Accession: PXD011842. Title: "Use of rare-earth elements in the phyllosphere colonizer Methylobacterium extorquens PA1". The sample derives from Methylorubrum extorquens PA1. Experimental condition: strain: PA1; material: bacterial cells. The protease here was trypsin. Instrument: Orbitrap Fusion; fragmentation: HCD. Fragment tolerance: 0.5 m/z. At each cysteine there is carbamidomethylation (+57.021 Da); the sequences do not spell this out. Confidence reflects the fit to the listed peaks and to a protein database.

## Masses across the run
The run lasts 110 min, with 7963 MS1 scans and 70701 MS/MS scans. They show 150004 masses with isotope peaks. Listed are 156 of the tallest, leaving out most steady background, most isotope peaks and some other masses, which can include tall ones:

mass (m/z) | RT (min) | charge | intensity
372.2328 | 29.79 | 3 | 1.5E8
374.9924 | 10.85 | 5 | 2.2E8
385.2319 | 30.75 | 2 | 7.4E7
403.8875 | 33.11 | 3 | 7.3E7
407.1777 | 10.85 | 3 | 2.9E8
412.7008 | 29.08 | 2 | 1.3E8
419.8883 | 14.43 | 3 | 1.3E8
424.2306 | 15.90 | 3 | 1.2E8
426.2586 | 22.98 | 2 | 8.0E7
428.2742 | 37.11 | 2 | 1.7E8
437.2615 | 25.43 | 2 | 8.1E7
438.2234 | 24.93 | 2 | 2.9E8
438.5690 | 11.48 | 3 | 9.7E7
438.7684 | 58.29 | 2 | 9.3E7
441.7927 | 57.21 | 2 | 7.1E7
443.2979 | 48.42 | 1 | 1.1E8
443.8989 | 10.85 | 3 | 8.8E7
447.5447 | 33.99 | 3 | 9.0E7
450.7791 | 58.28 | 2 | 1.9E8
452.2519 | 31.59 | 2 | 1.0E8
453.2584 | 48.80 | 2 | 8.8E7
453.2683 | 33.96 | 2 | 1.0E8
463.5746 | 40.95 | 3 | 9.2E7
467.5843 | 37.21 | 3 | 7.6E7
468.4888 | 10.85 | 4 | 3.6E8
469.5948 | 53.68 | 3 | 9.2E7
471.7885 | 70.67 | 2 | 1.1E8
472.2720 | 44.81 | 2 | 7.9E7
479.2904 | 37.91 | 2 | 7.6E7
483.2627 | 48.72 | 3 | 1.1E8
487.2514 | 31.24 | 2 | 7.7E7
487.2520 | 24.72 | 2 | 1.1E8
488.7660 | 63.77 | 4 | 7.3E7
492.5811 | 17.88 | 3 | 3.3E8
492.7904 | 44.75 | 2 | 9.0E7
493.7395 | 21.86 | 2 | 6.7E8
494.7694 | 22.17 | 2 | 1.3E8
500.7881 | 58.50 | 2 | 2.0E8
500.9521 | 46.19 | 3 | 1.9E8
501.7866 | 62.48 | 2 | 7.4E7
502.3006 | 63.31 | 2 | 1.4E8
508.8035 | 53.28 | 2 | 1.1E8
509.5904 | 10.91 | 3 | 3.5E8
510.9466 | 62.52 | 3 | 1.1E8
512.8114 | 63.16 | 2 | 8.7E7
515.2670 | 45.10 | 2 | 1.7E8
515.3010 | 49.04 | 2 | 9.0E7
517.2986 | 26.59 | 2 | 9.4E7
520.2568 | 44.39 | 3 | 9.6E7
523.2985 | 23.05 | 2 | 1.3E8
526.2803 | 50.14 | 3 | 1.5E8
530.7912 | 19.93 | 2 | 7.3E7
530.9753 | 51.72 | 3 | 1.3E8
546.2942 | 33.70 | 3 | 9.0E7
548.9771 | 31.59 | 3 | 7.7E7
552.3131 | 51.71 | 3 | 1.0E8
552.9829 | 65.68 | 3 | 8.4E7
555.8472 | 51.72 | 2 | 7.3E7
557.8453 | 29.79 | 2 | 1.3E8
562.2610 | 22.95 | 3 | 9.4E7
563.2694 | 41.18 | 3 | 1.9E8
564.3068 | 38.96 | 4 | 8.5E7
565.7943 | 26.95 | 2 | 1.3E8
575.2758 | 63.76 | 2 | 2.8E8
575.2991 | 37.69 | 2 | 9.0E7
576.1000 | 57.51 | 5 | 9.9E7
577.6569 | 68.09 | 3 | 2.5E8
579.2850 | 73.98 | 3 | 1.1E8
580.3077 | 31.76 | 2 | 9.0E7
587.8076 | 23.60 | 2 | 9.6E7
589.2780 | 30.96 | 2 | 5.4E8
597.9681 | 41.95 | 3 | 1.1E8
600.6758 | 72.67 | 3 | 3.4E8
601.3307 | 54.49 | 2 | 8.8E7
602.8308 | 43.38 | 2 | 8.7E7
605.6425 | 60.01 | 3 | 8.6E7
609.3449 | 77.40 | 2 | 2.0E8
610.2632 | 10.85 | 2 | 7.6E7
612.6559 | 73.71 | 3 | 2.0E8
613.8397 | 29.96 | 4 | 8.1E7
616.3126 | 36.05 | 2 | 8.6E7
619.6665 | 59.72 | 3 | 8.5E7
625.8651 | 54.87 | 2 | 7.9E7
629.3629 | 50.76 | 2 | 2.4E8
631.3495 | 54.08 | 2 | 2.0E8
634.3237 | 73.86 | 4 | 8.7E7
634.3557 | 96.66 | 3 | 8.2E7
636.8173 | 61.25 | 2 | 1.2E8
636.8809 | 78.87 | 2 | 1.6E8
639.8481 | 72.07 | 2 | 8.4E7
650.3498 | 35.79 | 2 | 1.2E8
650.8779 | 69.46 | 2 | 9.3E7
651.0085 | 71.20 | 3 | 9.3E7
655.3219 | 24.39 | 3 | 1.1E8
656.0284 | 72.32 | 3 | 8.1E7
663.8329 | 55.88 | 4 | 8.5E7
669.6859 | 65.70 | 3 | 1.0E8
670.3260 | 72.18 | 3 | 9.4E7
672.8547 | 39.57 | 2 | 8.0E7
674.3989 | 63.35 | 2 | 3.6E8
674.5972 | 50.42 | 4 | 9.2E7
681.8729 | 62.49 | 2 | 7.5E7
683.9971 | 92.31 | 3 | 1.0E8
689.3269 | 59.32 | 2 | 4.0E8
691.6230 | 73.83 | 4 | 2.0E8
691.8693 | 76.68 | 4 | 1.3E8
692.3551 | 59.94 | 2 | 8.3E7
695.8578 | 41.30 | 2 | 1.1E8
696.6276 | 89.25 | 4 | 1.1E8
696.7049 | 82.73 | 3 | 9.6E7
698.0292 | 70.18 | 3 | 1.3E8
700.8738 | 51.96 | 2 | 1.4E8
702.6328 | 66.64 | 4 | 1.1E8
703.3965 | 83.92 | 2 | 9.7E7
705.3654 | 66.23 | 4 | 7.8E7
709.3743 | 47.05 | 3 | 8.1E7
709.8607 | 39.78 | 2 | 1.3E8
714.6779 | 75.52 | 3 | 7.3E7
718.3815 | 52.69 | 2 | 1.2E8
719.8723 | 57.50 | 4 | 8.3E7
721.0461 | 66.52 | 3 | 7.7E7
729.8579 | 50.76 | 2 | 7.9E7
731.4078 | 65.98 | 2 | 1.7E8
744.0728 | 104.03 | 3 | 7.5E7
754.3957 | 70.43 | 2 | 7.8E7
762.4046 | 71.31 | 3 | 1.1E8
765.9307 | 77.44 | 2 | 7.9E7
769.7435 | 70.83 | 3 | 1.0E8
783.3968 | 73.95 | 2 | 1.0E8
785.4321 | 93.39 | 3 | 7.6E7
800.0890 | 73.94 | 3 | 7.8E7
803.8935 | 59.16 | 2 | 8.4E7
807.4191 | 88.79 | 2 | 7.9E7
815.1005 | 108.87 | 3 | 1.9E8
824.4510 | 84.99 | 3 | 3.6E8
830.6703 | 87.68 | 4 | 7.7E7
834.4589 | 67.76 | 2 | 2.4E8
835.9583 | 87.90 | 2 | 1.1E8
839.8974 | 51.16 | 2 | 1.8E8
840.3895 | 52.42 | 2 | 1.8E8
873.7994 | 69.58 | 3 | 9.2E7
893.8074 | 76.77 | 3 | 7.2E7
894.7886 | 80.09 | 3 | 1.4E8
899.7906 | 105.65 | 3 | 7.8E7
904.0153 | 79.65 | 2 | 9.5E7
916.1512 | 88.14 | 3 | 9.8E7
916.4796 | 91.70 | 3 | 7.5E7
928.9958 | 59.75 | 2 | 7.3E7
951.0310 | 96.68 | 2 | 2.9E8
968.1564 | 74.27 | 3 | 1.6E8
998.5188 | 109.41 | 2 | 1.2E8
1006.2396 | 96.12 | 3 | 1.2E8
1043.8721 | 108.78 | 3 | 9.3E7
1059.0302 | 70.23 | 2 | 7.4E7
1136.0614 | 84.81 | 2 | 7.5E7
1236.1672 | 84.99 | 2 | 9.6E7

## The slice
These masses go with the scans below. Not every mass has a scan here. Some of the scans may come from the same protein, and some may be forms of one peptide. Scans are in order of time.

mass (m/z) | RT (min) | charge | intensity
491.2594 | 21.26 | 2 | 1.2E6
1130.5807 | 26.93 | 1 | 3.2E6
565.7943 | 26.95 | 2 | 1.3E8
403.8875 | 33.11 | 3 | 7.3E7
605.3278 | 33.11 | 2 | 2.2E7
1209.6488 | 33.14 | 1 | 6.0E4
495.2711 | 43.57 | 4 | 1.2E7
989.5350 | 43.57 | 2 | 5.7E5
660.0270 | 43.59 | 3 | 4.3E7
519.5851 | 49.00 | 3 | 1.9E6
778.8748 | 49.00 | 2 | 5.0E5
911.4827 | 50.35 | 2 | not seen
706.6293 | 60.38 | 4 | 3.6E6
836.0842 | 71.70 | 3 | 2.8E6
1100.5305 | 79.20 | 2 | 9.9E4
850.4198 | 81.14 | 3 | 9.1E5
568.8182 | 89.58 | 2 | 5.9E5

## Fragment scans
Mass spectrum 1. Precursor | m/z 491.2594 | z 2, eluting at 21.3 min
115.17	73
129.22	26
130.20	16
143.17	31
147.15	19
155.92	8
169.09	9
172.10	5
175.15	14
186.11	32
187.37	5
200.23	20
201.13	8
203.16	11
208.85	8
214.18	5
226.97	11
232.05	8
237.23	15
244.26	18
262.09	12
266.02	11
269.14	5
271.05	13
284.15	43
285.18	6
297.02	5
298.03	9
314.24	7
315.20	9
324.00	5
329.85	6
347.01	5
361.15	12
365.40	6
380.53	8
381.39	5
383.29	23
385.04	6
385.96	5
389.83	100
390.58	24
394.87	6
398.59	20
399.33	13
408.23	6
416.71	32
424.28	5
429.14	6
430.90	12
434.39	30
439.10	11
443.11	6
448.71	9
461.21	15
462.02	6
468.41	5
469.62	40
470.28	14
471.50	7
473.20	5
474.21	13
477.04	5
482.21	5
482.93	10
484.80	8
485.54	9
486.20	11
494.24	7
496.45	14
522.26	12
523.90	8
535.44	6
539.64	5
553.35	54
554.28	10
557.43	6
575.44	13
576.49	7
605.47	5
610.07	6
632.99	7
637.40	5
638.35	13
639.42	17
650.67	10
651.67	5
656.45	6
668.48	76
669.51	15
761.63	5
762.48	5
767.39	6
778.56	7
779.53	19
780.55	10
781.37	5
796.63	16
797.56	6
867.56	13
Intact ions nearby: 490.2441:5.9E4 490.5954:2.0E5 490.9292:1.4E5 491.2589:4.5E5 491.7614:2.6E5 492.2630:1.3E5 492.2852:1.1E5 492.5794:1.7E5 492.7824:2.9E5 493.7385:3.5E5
Ranking: unidentified

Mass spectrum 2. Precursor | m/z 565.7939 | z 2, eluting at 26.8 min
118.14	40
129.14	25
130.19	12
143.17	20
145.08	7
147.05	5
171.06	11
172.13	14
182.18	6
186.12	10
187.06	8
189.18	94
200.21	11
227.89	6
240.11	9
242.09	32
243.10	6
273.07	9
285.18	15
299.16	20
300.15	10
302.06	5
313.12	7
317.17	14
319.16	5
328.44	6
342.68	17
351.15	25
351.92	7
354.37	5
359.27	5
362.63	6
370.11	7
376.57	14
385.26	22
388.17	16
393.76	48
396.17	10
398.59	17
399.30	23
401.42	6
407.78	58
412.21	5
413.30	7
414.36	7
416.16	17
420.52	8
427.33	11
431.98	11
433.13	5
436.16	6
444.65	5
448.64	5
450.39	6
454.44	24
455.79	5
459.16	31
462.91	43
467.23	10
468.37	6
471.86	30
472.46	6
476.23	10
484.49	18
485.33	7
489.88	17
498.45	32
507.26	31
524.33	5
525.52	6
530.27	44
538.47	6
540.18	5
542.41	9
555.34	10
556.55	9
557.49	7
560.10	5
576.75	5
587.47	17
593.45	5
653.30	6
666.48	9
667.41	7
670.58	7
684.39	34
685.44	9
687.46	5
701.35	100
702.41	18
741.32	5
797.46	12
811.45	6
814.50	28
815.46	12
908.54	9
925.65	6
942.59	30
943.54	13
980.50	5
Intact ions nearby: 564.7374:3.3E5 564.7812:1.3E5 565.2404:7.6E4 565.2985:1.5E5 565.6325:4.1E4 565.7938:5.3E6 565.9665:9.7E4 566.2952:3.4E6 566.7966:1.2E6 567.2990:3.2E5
Ranking:
* SGKDAAGNLQAV (confidence 99%)
Source protein: Cold-shock protein (cspA, A0A1S1P6F4, Methylorubrum extorquens)
Assignments:
118.14,y1
145.08,b2
171.06,y2-H2O
189.18,y2
273.07,b3
299.16,y3-H2O
317.17,y3
388.17,b4
407.78,b9 2+
412.21,y4-H2O
413.30,y4-NH3
459.16,b5
507.26,b11 2+
530.27,b6
587.47,b7
684.39,b8-NH3
685.44,b8-NH3 isotope
701.35,b8
702.41,b8 isotope
797.46,b9-NH3
814.50,b9
815.46,b9 isotope
942.59,b10
943.54,b10 isotope

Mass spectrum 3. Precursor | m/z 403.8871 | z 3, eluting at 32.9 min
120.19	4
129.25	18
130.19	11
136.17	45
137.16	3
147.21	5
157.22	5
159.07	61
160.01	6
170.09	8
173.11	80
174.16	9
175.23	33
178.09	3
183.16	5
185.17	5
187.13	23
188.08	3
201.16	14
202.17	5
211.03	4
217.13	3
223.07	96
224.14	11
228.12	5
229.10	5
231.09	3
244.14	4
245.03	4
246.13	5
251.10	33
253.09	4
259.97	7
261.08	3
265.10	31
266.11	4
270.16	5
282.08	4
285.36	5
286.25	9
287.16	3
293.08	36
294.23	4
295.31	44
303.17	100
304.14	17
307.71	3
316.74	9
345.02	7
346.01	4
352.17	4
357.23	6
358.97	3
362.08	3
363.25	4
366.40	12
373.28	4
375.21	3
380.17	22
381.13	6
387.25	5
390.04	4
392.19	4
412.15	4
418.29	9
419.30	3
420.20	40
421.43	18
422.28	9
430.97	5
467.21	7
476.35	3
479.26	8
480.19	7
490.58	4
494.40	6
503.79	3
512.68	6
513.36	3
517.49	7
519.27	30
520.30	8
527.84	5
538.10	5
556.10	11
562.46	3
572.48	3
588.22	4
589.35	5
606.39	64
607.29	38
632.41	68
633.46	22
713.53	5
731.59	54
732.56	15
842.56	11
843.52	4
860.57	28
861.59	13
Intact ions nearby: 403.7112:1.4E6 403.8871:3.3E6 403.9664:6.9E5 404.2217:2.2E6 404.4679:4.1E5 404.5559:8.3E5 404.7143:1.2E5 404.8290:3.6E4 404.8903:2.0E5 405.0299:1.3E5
Ranking:
* VSYEVLTDKR (confidence 99%)
Source protein: Cold-shock protein (cspA, A0A1S1P6F4, Methylorubrum extorquens)
Assignments:
136.17,imm. Y
159.07,a2
175.23,y1
187.13,b2
286.25,y2-NH3
303.17,y2
316.74,y5 2+
366.40,y6 2+
418.29,y3
479.26,b4
519.27,y4
520.30,y4 isotope
556.10,y9 2+
632.41,y5
633.46,y5 isotope
731.59,y6
732.56,y6 isotope
860.57,y7
861.59,y7 isotope

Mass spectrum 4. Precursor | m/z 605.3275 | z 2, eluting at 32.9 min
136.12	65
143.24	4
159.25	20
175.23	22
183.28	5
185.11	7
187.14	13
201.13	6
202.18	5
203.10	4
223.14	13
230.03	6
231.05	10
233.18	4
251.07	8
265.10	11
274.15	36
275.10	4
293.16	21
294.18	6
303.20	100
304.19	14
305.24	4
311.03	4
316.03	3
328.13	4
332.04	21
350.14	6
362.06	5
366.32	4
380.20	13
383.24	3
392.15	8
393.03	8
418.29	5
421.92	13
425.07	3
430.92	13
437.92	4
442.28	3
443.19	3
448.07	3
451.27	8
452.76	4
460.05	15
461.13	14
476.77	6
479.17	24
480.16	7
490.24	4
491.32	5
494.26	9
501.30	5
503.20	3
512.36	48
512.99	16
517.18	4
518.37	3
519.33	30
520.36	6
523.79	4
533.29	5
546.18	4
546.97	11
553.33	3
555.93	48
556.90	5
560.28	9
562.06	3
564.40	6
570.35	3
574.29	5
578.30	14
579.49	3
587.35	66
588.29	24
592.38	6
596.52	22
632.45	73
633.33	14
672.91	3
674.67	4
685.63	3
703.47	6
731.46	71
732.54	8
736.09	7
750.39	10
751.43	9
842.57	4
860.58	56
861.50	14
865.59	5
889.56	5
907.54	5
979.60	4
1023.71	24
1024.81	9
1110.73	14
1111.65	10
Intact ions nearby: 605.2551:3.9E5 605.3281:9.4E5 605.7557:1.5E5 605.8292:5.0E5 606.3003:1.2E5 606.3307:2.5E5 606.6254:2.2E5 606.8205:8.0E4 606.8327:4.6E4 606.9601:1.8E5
The same neutral mass as scan 3, at another charge and at about the same time. Shared peaks include that scan's y2, y3, y4, y5, y6, y6 2+, y7 and y9 2+.
Ranking:
* VSYEVLTDKR (confidence 99%)
Source protein: Cold-shock protein (cspA, A0A1S1P6F4, Methylorubrum extorquens)
Assignments:
136.12,imm. Y
159.25,a2
175.23,y1
187.14,b2
303.20,y2
350.14,b3
366.32,y6 2+
418.29,y3
421.92,y7-H2O 2+
430.92,y7 2+
451.27,a4
479.17,b4
480.16,b4 isotope
501.30,y4-H2O
512.36,y8 2+
519.33,y4
520.36,y4 isotope
546.97,y9-H2O 2+
555.93,y9 2+
560.28,b5-H2O
578.30,b5
579.49,b5 isotope
596.52,precursor-H2O 2+
632.45,y5
633.33,y5 isotope
731.46,y6
732.54,y6 isotope
842.57,y7-H2O
860.58,y7
861.50,y7 isotope
889.56,b8-H2O
907.54,b8
1023.71,y8
1024.81,y8 isotope
1110.73,y9
1111.65,y9 isotope

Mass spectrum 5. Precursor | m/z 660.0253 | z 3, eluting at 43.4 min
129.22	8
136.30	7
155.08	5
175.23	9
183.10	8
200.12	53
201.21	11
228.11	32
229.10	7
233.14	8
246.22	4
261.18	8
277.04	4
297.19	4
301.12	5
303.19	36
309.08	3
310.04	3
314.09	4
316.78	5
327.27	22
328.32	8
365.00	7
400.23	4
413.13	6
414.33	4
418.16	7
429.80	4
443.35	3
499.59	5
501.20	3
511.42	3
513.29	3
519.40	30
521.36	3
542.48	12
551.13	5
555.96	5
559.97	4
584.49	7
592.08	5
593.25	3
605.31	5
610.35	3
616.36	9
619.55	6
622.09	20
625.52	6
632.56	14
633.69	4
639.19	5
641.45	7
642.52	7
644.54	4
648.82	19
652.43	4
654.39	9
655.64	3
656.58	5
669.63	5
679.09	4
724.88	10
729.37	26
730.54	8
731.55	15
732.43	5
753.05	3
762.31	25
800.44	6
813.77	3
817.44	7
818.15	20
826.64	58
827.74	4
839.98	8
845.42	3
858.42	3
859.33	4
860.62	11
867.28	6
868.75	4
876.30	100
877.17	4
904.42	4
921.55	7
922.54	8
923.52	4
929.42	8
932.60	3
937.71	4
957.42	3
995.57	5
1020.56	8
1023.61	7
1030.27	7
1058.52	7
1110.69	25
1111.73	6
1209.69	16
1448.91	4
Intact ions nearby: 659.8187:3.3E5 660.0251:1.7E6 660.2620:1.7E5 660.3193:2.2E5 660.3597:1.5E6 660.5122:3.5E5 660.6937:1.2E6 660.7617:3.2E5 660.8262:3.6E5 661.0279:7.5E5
Compared with scan 4, the neutral mass is about 768.41 Da heavier. Shared peaks include that scan's y2, y4, y5, y6, y7, y8, y9 and y9 2+.
Ranking:
* NLVEGQKVSYEVLTDKR (confidence 99%)
Source protein: Cold-shock protein (cspA, A0A1S1P6F4, Methylorubrum extorquens)
Assignments:
136.30,imm. Y
175.23,y1
200.12,a2
228.11,b2
303.19,y2
316.78,y5 2+
327.27,b3
513.29,b5
519.40,y4
555.96,y9 2+
559.97,b10 2+
622.09,y16 3+
632.56,y5
633.69,y5 isotope
641.45,b6
654.39,precursor-H2O 3+
669.63,y11 2+
731.55,y6
732.43,y6 isotope
762.31,y13 2+
826.64,y14 2+
860.62,y7
876.30,y15 2+
932.60,y16 2+
1023.61,y8
1110.69,y9
1111.73,y9 isotope
1209.69,y10
1448.91,y12-NH3

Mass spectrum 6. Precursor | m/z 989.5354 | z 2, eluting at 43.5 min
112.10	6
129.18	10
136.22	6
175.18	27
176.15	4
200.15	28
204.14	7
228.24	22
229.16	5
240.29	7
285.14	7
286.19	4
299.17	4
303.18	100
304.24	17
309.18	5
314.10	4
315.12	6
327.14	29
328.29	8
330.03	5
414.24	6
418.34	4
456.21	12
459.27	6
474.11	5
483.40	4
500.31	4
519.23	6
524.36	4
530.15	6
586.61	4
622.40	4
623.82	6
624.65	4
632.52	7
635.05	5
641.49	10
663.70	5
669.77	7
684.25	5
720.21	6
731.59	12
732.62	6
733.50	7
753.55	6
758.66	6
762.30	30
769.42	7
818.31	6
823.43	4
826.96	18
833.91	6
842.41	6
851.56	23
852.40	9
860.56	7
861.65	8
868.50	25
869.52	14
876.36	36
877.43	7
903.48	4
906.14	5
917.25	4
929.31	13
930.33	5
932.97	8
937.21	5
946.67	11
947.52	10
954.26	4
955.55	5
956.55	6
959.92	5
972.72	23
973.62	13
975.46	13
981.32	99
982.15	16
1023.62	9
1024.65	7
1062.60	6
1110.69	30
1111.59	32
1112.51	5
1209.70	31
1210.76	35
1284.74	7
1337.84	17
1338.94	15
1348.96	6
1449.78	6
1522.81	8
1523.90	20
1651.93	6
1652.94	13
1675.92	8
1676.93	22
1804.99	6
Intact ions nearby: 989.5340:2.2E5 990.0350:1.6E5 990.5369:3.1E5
The same neutral mass as scan 5, at another charge and at about the same time. Shared peaks include scan 5's y5, y6, y7, y8, y9, y10, y13 2+ and y15 2+.
Ranking:
* NLVEGQKVSYEVLTDKR (confidence 99%)
Source protein: Cold-shock protein (cspA, A0A1S1P6F4, Methylorubrum extorquens)
Assignments:
136.22,imm. Y
175.18,y1
200.15,a2
228.24,b2
299.17,a3
303.18,y2
309.18,b3-H2O
327.14,b3
418.34,y3
456.21,b4
519.23,y4
632.52,y5
641.49,b6
731.59,y6
732.62,y6 isotope
733.50,y12 2+
762.30,y13 2+
769.42,b7
851.56,b8-NH3
852.40,b8-NH3 isotope
860.56,y7
868.50,b8
869.52,b8 isotope
876.36,y15 2+
955.55,b9
1023.62,y8
1024.65,y8 isotope
1110.69,y9
1209.70,y10
1337.84,y11
1338.94,y11 isotope
1522.81,y13
1651.93,y14
1675.92,b15

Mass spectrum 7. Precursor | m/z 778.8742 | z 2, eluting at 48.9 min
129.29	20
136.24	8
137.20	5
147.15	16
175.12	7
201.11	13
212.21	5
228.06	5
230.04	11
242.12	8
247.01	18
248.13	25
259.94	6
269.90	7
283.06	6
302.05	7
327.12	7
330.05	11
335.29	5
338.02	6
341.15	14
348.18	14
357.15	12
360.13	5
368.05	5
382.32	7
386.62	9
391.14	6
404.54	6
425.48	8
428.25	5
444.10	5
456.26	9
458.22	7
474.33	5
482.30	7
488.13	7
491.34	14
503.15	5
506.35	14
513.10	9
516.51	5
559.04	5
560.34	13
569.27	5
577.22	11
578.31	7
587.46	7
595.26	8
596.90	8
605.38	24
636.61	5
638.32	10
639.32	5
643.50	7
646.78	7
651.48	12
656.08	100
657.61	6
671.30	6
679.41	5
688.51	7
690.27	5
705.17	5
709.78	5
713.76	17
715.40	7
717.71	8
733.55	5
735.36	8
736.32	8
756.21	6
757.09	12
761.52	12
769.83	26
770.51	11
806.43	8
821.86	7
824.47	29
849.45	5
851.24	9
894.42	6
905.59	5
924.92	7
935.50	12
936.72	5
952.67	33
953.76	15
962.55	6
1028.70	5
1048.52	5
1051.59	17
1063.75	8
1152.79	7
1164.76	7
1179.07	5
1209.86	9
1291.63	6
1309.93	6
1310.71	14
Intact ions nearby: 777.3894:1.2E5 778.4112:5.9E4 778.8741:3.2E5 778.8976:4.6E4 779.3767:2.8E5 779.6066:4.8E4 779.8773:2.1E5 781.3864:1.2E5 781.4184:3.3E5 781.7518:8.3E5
Ranking:
* MDTGTVKWFNETK (confidence 99%)
Source protein: Cold-shock protein (cspA, A0A1S1P6F4, Methylorubrum extorquens)
Assignments:
147.15,y1
247.01,b2
248.13,y2
348.18,b3
474.33,y4-NH3
491.34,y4
506.35,b5
605.38,b6 or y10 2+
638.32,y5
639.32,y5 isotope
656.08,y11 2+
715.40,b7-H2O
733.55,b7
769.83,precursor-H2O 2+
806.43,y6-H2O
824.47,y6
935.50,y7-NH3
952.67,y7
953.76,y7 isotope
1048.52,b9-H2O
1051.59,y8
1291.63,b11-H2O
1310.71,y11

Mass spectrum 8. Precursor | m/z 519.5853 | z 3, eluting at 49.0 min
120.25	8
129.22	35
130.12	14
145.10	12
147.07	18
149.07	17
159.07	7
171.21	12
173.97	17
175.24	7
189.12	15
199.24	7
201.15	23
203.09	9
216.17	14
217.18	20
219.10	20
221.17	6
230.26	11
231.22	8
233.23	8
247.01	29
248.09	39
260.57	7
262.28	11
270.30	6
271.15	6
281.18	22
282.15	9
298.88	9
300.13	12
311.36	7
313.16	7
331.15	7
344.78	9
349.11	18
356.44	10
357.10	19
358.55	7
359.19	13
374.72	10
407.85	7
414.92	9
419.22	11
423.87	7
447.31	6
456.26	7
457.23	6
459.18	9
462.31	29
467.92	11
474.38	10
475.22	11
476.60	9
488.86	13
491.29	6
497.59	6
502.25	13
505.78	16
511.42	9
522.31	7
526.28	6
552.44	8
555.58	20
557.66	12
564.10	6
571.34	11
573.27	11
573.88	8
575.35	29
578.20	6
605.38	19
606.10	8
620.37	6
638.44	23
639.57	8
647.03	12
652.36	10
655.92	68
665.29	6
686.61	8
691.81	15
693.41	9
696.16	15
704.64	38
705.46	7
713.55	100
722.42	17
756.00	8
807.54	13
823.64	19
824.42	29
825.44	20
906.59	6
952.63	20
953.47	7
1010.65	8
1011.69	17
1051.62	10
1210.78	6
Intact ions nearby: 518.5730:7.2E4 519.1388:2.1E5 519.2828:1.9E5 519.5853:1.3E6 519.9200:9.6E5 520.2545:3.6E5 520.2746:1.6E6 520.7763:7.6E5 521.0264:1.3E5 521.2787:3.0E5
The same neutral mass as scan 7, in a different charge state and at about the same time. Shared peaks include scan 7's y1, y2, y4, y5, y6, y7, y8 and y11 2+.
Ranking:
* MDTGTVKWFNETK (confidence 99%)
Source protein: Cold-shock protein (cspA, A0A1S1P6F4, Methylorubrum extorquens)
Assignments:
120.25,imm. F
129.22,y1-H2O
147.07,y1
159.07,imm. W
219.10,a2
247.01,b2
248.09,y2
491.29,y4
526.28,y8 2+
605.38,b6 or y10 2+
620.37,y5-H2O
638.44,y5
639.57,y5 isotope
655.92,y11 2+
704.64,y12-H2O 2+
713.55,y12 2+
824.42,y6
952.63,y7
953.47,y7 isotope
1051.62,y8

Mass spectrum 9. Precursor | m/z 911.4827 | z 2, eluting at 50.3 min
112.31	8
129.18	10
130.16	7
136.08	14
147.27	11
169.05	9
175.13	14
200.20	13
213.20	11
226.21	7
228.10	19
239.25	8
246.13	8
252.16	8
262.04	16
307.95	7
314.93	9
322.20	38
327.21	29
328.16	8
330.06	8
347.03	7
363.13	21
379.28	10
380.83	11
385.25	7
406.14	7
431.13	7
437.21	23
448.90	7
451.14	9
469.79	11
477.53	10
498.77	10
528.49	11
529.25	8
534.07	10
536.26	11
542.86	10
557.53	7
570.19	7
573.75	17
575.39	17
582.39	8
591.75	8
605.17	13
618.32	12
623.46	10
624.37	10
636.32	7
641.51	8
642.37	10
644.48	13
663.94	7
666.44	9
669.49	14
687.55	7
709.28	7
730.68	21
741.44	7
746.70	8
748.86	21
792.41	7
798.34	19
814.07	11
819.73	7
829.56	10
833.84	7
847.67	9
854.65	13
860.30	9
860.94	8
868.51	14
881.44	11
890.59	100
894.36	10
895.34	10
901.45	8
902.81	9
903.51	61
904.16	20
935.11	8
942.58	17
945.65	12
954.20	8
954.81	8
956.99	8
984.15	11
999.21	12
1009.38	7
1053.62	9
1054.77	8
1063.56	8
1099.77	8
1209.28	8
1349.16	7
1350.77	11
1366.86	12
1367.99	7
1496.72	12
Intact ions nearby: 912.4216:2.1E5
Compared with scan 5, this peptide measures about 156.10 Da lighter. Shared peaks include that scan's b2 and b3. Moved by the same mass, divided by the ion's charge: scan 5's y4 to 363.13 (y3 here), y6 to 575.39 (y5 here), y10 to 1053.62 (y9 here), y16 2+ to 854.65 (y15 2+ here).
Ranking:
* NLVEGQKVSYEVLTDK (confidence 99%)
Source protein: Cold-shock protein (cspA, A0A1S1P6F4, Methylorubrum extorquens)
Assignments:
129.18,y1-H2O
136.08,imm. Y
200.20,a2
228.10,b2
262.04,y2
327.21,b3
363.13,y3
575.39,y5
624.37,b6-NH3 or b11 2+
741.44,a7
854.65,y15 2+
868.51,b8
1053.62,y9
1054.77,y9 isotope
1366.86,y12
1367.99,y12 isotope

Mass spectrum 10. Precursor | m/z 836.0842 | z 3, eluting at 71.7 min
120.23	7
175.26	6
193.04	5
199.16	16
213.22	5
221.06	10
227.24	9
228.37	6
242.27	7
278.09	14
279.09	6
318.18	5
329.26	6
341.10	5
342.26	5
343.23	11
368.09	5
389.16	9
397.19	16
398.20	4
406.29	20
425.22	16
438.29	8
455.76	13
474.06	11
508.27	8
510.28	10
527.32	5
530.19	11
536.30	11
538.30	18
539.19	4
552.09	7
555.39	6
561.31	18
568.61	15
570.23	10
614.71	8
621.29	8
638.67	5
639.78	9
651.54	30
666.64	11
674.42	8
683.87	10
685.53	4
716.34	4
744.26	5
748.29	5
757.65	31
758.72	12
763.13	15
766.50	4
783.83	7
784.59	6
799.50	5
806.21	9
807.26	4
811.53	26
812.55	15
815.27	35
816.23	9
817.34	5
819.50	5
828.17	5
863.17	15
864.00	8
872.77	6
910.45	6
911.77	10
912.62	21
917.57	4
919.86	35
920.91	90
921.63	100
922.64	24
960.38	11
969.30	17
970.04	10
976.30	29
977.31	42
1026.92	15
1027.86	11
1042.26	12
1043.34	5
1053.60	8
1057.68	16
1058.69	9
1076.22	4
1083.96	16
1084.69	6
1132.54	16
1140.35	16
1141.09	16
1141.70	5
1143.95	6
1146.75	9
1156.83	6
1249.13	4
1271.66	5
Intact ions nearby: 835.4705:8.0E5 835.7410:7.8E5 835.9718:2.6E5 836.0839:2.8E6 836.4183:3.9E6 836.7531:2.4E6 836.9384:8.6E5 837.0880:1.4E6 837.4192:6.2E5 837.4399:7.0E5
Ranking:
* GYGFIQPDDGGKDVFVHISAVER (confidence 99%)
Source protein: Cold-shock protein (cspA, A0A1S1P6F4, Methylorubrum extorquens)
Assignments:
120.23,imm. F
175.26,y1
193.04,a2
221.06,b2
278.09,b3
397.19,a4
406.29,y7 2+
425.22,b4
455.76,y8 2+
510.28,a5
538.30,b5
539.19,b5 isotope
561.31,y5
674.42,y6
716.34,b14-H2O 2+
757.65,y14 2+
811.53,y7
812.55,y7 isotope
815.27,y15 2+
910.45,y8
920.91,y17 2+
1057.68,y9
1058.69,y9 isotope
1271.66,y11

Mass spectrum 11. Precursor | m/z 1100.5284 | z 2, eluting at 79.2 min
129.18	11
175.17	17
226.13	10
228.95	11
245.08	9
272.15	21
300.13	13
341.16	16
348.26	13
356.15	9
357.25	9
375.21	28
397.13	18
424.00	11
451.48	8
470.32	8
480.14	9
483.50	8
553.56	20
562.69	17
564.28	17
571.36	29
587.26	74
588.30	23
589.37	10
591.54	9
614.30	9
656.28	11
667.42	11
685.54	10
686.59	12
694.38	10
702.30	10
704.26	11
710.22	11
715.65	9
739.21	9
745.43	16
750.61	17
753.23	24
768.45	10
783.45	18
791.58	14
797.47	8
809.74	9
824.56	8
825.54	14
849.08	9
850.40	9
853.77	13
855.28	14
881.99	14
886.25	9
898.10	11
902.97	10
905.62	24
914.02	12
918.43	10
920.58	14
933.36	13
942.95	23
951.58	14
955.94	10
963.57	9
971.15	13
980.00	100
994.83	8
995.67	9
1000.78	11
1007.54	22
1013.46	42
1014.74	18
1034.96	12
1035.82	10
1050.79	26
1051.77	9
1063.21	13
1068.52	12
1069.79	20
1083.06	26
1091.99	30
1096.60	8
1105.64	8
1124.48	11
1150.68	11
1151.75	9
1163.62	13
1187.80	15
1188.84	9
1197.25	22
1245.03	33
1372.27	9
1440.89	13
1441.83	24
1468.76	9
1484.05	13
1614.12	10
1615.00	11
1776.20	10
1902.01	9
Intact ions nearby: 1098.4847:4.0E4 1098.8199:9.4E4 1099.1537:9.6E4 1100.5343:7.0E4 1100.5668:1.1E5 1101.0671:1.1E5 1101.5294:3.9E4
Ranking:
* WIGTGGTSPFGAYGYNPEGIR (confidence 90%)
Source protein: VWA domain-containing protein (KEC54_25665, A0AAX3WGE4, Methylorubrum extorquens)
Assignments:
175.17,y1
272.15,a2
300.13,b2
357.25,b3
571.36,y5
667.42,y6-H2O
685.54,y6
905.62,y8
1007.54,y20 2+
1068.52,y9
1440.89,y13

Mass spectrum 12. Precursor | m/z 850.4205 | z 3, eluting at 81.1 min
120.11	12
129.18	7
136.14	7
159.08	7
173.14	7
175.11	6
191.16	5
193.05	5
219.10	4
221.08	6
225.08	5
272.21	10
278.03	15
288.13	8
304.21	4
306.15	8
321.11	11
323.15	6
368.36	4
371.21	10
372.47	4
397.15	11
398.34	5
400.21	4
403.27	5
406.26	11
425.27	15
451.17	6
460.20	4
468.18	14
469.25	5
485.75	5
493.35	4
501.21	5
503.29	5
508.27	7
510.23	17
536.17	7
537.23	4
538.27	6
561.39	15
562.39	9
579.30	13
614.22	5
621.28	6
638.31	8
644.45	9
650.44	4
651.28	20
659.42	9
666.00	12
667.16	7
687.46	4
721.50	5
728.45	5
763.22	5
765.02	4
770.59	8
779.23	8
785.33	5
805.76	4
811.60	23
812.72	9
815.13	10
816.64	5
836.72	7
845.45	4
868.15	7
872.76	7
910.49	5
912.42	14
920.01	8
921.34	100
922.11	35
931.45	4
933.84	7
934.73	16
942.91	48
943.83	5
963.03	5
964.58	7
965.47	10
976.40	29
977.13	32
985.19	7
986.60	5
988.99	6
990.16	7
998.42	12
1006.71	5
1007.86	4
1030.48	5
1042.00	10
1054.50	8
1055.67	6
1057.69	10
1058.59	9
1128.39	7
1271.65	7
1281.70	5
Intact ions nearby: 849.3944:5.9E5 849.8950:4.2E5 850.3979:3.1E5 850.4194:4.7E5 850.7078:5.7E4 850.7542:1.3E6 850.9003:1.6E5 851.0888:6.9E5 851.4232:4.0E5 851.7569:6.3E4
Relative to scan 10, this peptide measures about 43.01 Da heavier. Shared peaks include scan 10's b5, y1, y5, y7, y7 2+, y8, y9 and y11. Moved by the same mass, divided by the ion's charge: scan 10's y14 2+ to 779.23, y15 2+ to 836.72, y17 2+ to 942.91.
Ranking:
* GYGFIQPDDGGK(carb)DVFVHISAVER (confidence 85%)
* something unlisted (confidence 15%)
Source protein: Cold-shock protein (cspA, A0A1S1P6F4, Methylorubrum extorquens)
Assignments:
120.11,imm. F
136.14,imm. Y
175.11,y1
221.08,b2
278.03,b3
304.21,y2
403.27,y3
406.26,y7 2+
425.27,b4
538.27,b5
561.39,y5
579.30,y10 2+
779.23,y14 2+
811.60,y7
812.72,y7 isotope
836.72,y15 2+
910.49,y8
942.91,y17 2+
965.47,a9
976.40,b9-NH3
1006.71,y18 2+
1057.69,y9
1271.65,y11

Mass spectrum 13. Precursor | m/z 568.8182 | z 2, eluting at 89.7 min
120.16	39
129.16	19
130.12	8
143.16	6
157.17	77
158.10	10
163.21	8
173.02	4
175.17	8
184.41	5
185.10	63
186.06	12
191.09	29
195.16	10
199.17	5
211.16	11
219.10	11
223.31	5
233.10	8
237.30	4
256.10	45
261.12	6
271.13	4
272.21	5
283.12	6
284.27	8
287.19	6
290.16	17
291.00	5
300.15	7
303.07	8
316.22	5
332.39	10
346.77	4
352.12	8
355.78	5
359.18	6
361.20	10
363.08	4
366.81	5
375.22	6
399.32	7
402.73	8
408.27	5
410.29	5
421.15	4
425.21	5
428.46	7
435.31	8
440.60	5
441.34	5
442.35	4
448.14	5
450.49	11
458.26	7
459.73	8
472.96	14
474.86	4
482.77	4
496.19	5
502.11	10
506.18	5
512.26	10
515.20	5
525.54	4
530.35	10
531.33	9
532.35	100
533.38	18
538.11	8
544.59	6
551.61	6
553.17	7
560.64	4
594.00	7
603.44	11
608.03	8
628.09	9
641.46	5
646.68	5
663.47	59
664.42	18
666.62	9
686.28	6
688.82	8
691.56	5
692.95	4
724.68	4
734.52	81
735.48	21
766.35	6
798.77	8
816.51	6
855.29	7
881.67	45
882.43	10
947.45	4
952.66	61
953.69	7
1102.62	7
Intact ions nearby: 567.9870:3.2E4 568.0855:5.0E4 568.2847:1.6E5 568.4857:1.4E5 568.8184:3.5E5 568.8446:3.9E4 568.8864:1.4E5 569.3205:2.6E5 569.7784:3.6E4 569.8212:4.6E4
Ranking:
* ALAFAMPFLR (confidence 99%)
Source protein: Universal stress protein (BK022_10360, A0A1S1P5Z4, Methylorubrum extorquens)
Assignments:
120.16,imm. F
157.17,a2 or y1-H2O
175.17,y1
185.10,b2
256.10,b3
332.39,y5 2+
435.31,y3
532.35,y4
533.38,y4 isotope
663.47,y5
664.42,y5 isotope
734.52,y6
735.48,y6 isotope
881.67,y7
952.66,y8
953.69,y8 isotope

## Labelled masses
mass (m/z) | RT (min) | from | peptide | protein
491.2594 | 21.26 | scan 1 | no label | -
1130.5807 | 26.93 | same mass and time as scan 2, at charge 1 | SGKDAAGNLQAV | cspA
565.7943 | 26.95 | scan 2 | SGKDAAGNLQAV | cspA
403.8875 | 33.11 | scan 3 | VSYEVLTDKR | cspA
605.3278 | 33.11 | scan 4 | VSYEVLTDKR | cspA
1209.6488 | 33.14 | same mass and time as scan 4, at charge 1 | VSYEVLTDKR | cspA
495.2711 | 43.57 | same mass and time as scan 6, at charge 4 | NLVEGQKVSYEVLTDKR | cspA
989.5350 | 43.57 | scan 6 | NLVEGQKVSYEVLTDKR | cspA
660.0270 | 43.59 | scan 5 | NLVEGQKVSYEVLTDKR | cspA
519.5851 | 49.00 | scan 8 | MDTGTVKWFNETK | cspA
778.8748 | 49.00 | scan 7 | MDTGTVKWFNETK | cspA
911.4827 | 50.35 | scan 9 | NLVEGQKVSYEVLTDK | cspA
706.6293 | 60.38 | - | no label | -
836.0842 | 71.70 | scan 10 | GYGFIQPDDGGKDVFVHISAVER | cspA
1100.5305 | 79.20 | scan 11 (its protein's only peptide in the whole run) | WIGTGGTSPFGAYGYNPEGIR | VWA domain-containing protein (A0AAX3WGE4) (rests on one peptide)
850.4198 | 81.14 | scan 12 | GYGFIQPDDGGK(carb)DVFVHISAVER | cspA
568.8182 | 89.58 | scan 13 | ALAFAMPFLR | Universal stress protein (A0A1S1P5Z4)

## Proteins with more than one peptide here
- Scans 2, 3, 4, 5, 6, 7, 8, 9, 10 and 12: 6 peptides of Cold-shock protein (cspA, A0A1S1P6F4, Methylorubrum extorquens). These scans cover residues 1-36 and 41-69 of its 69 residues.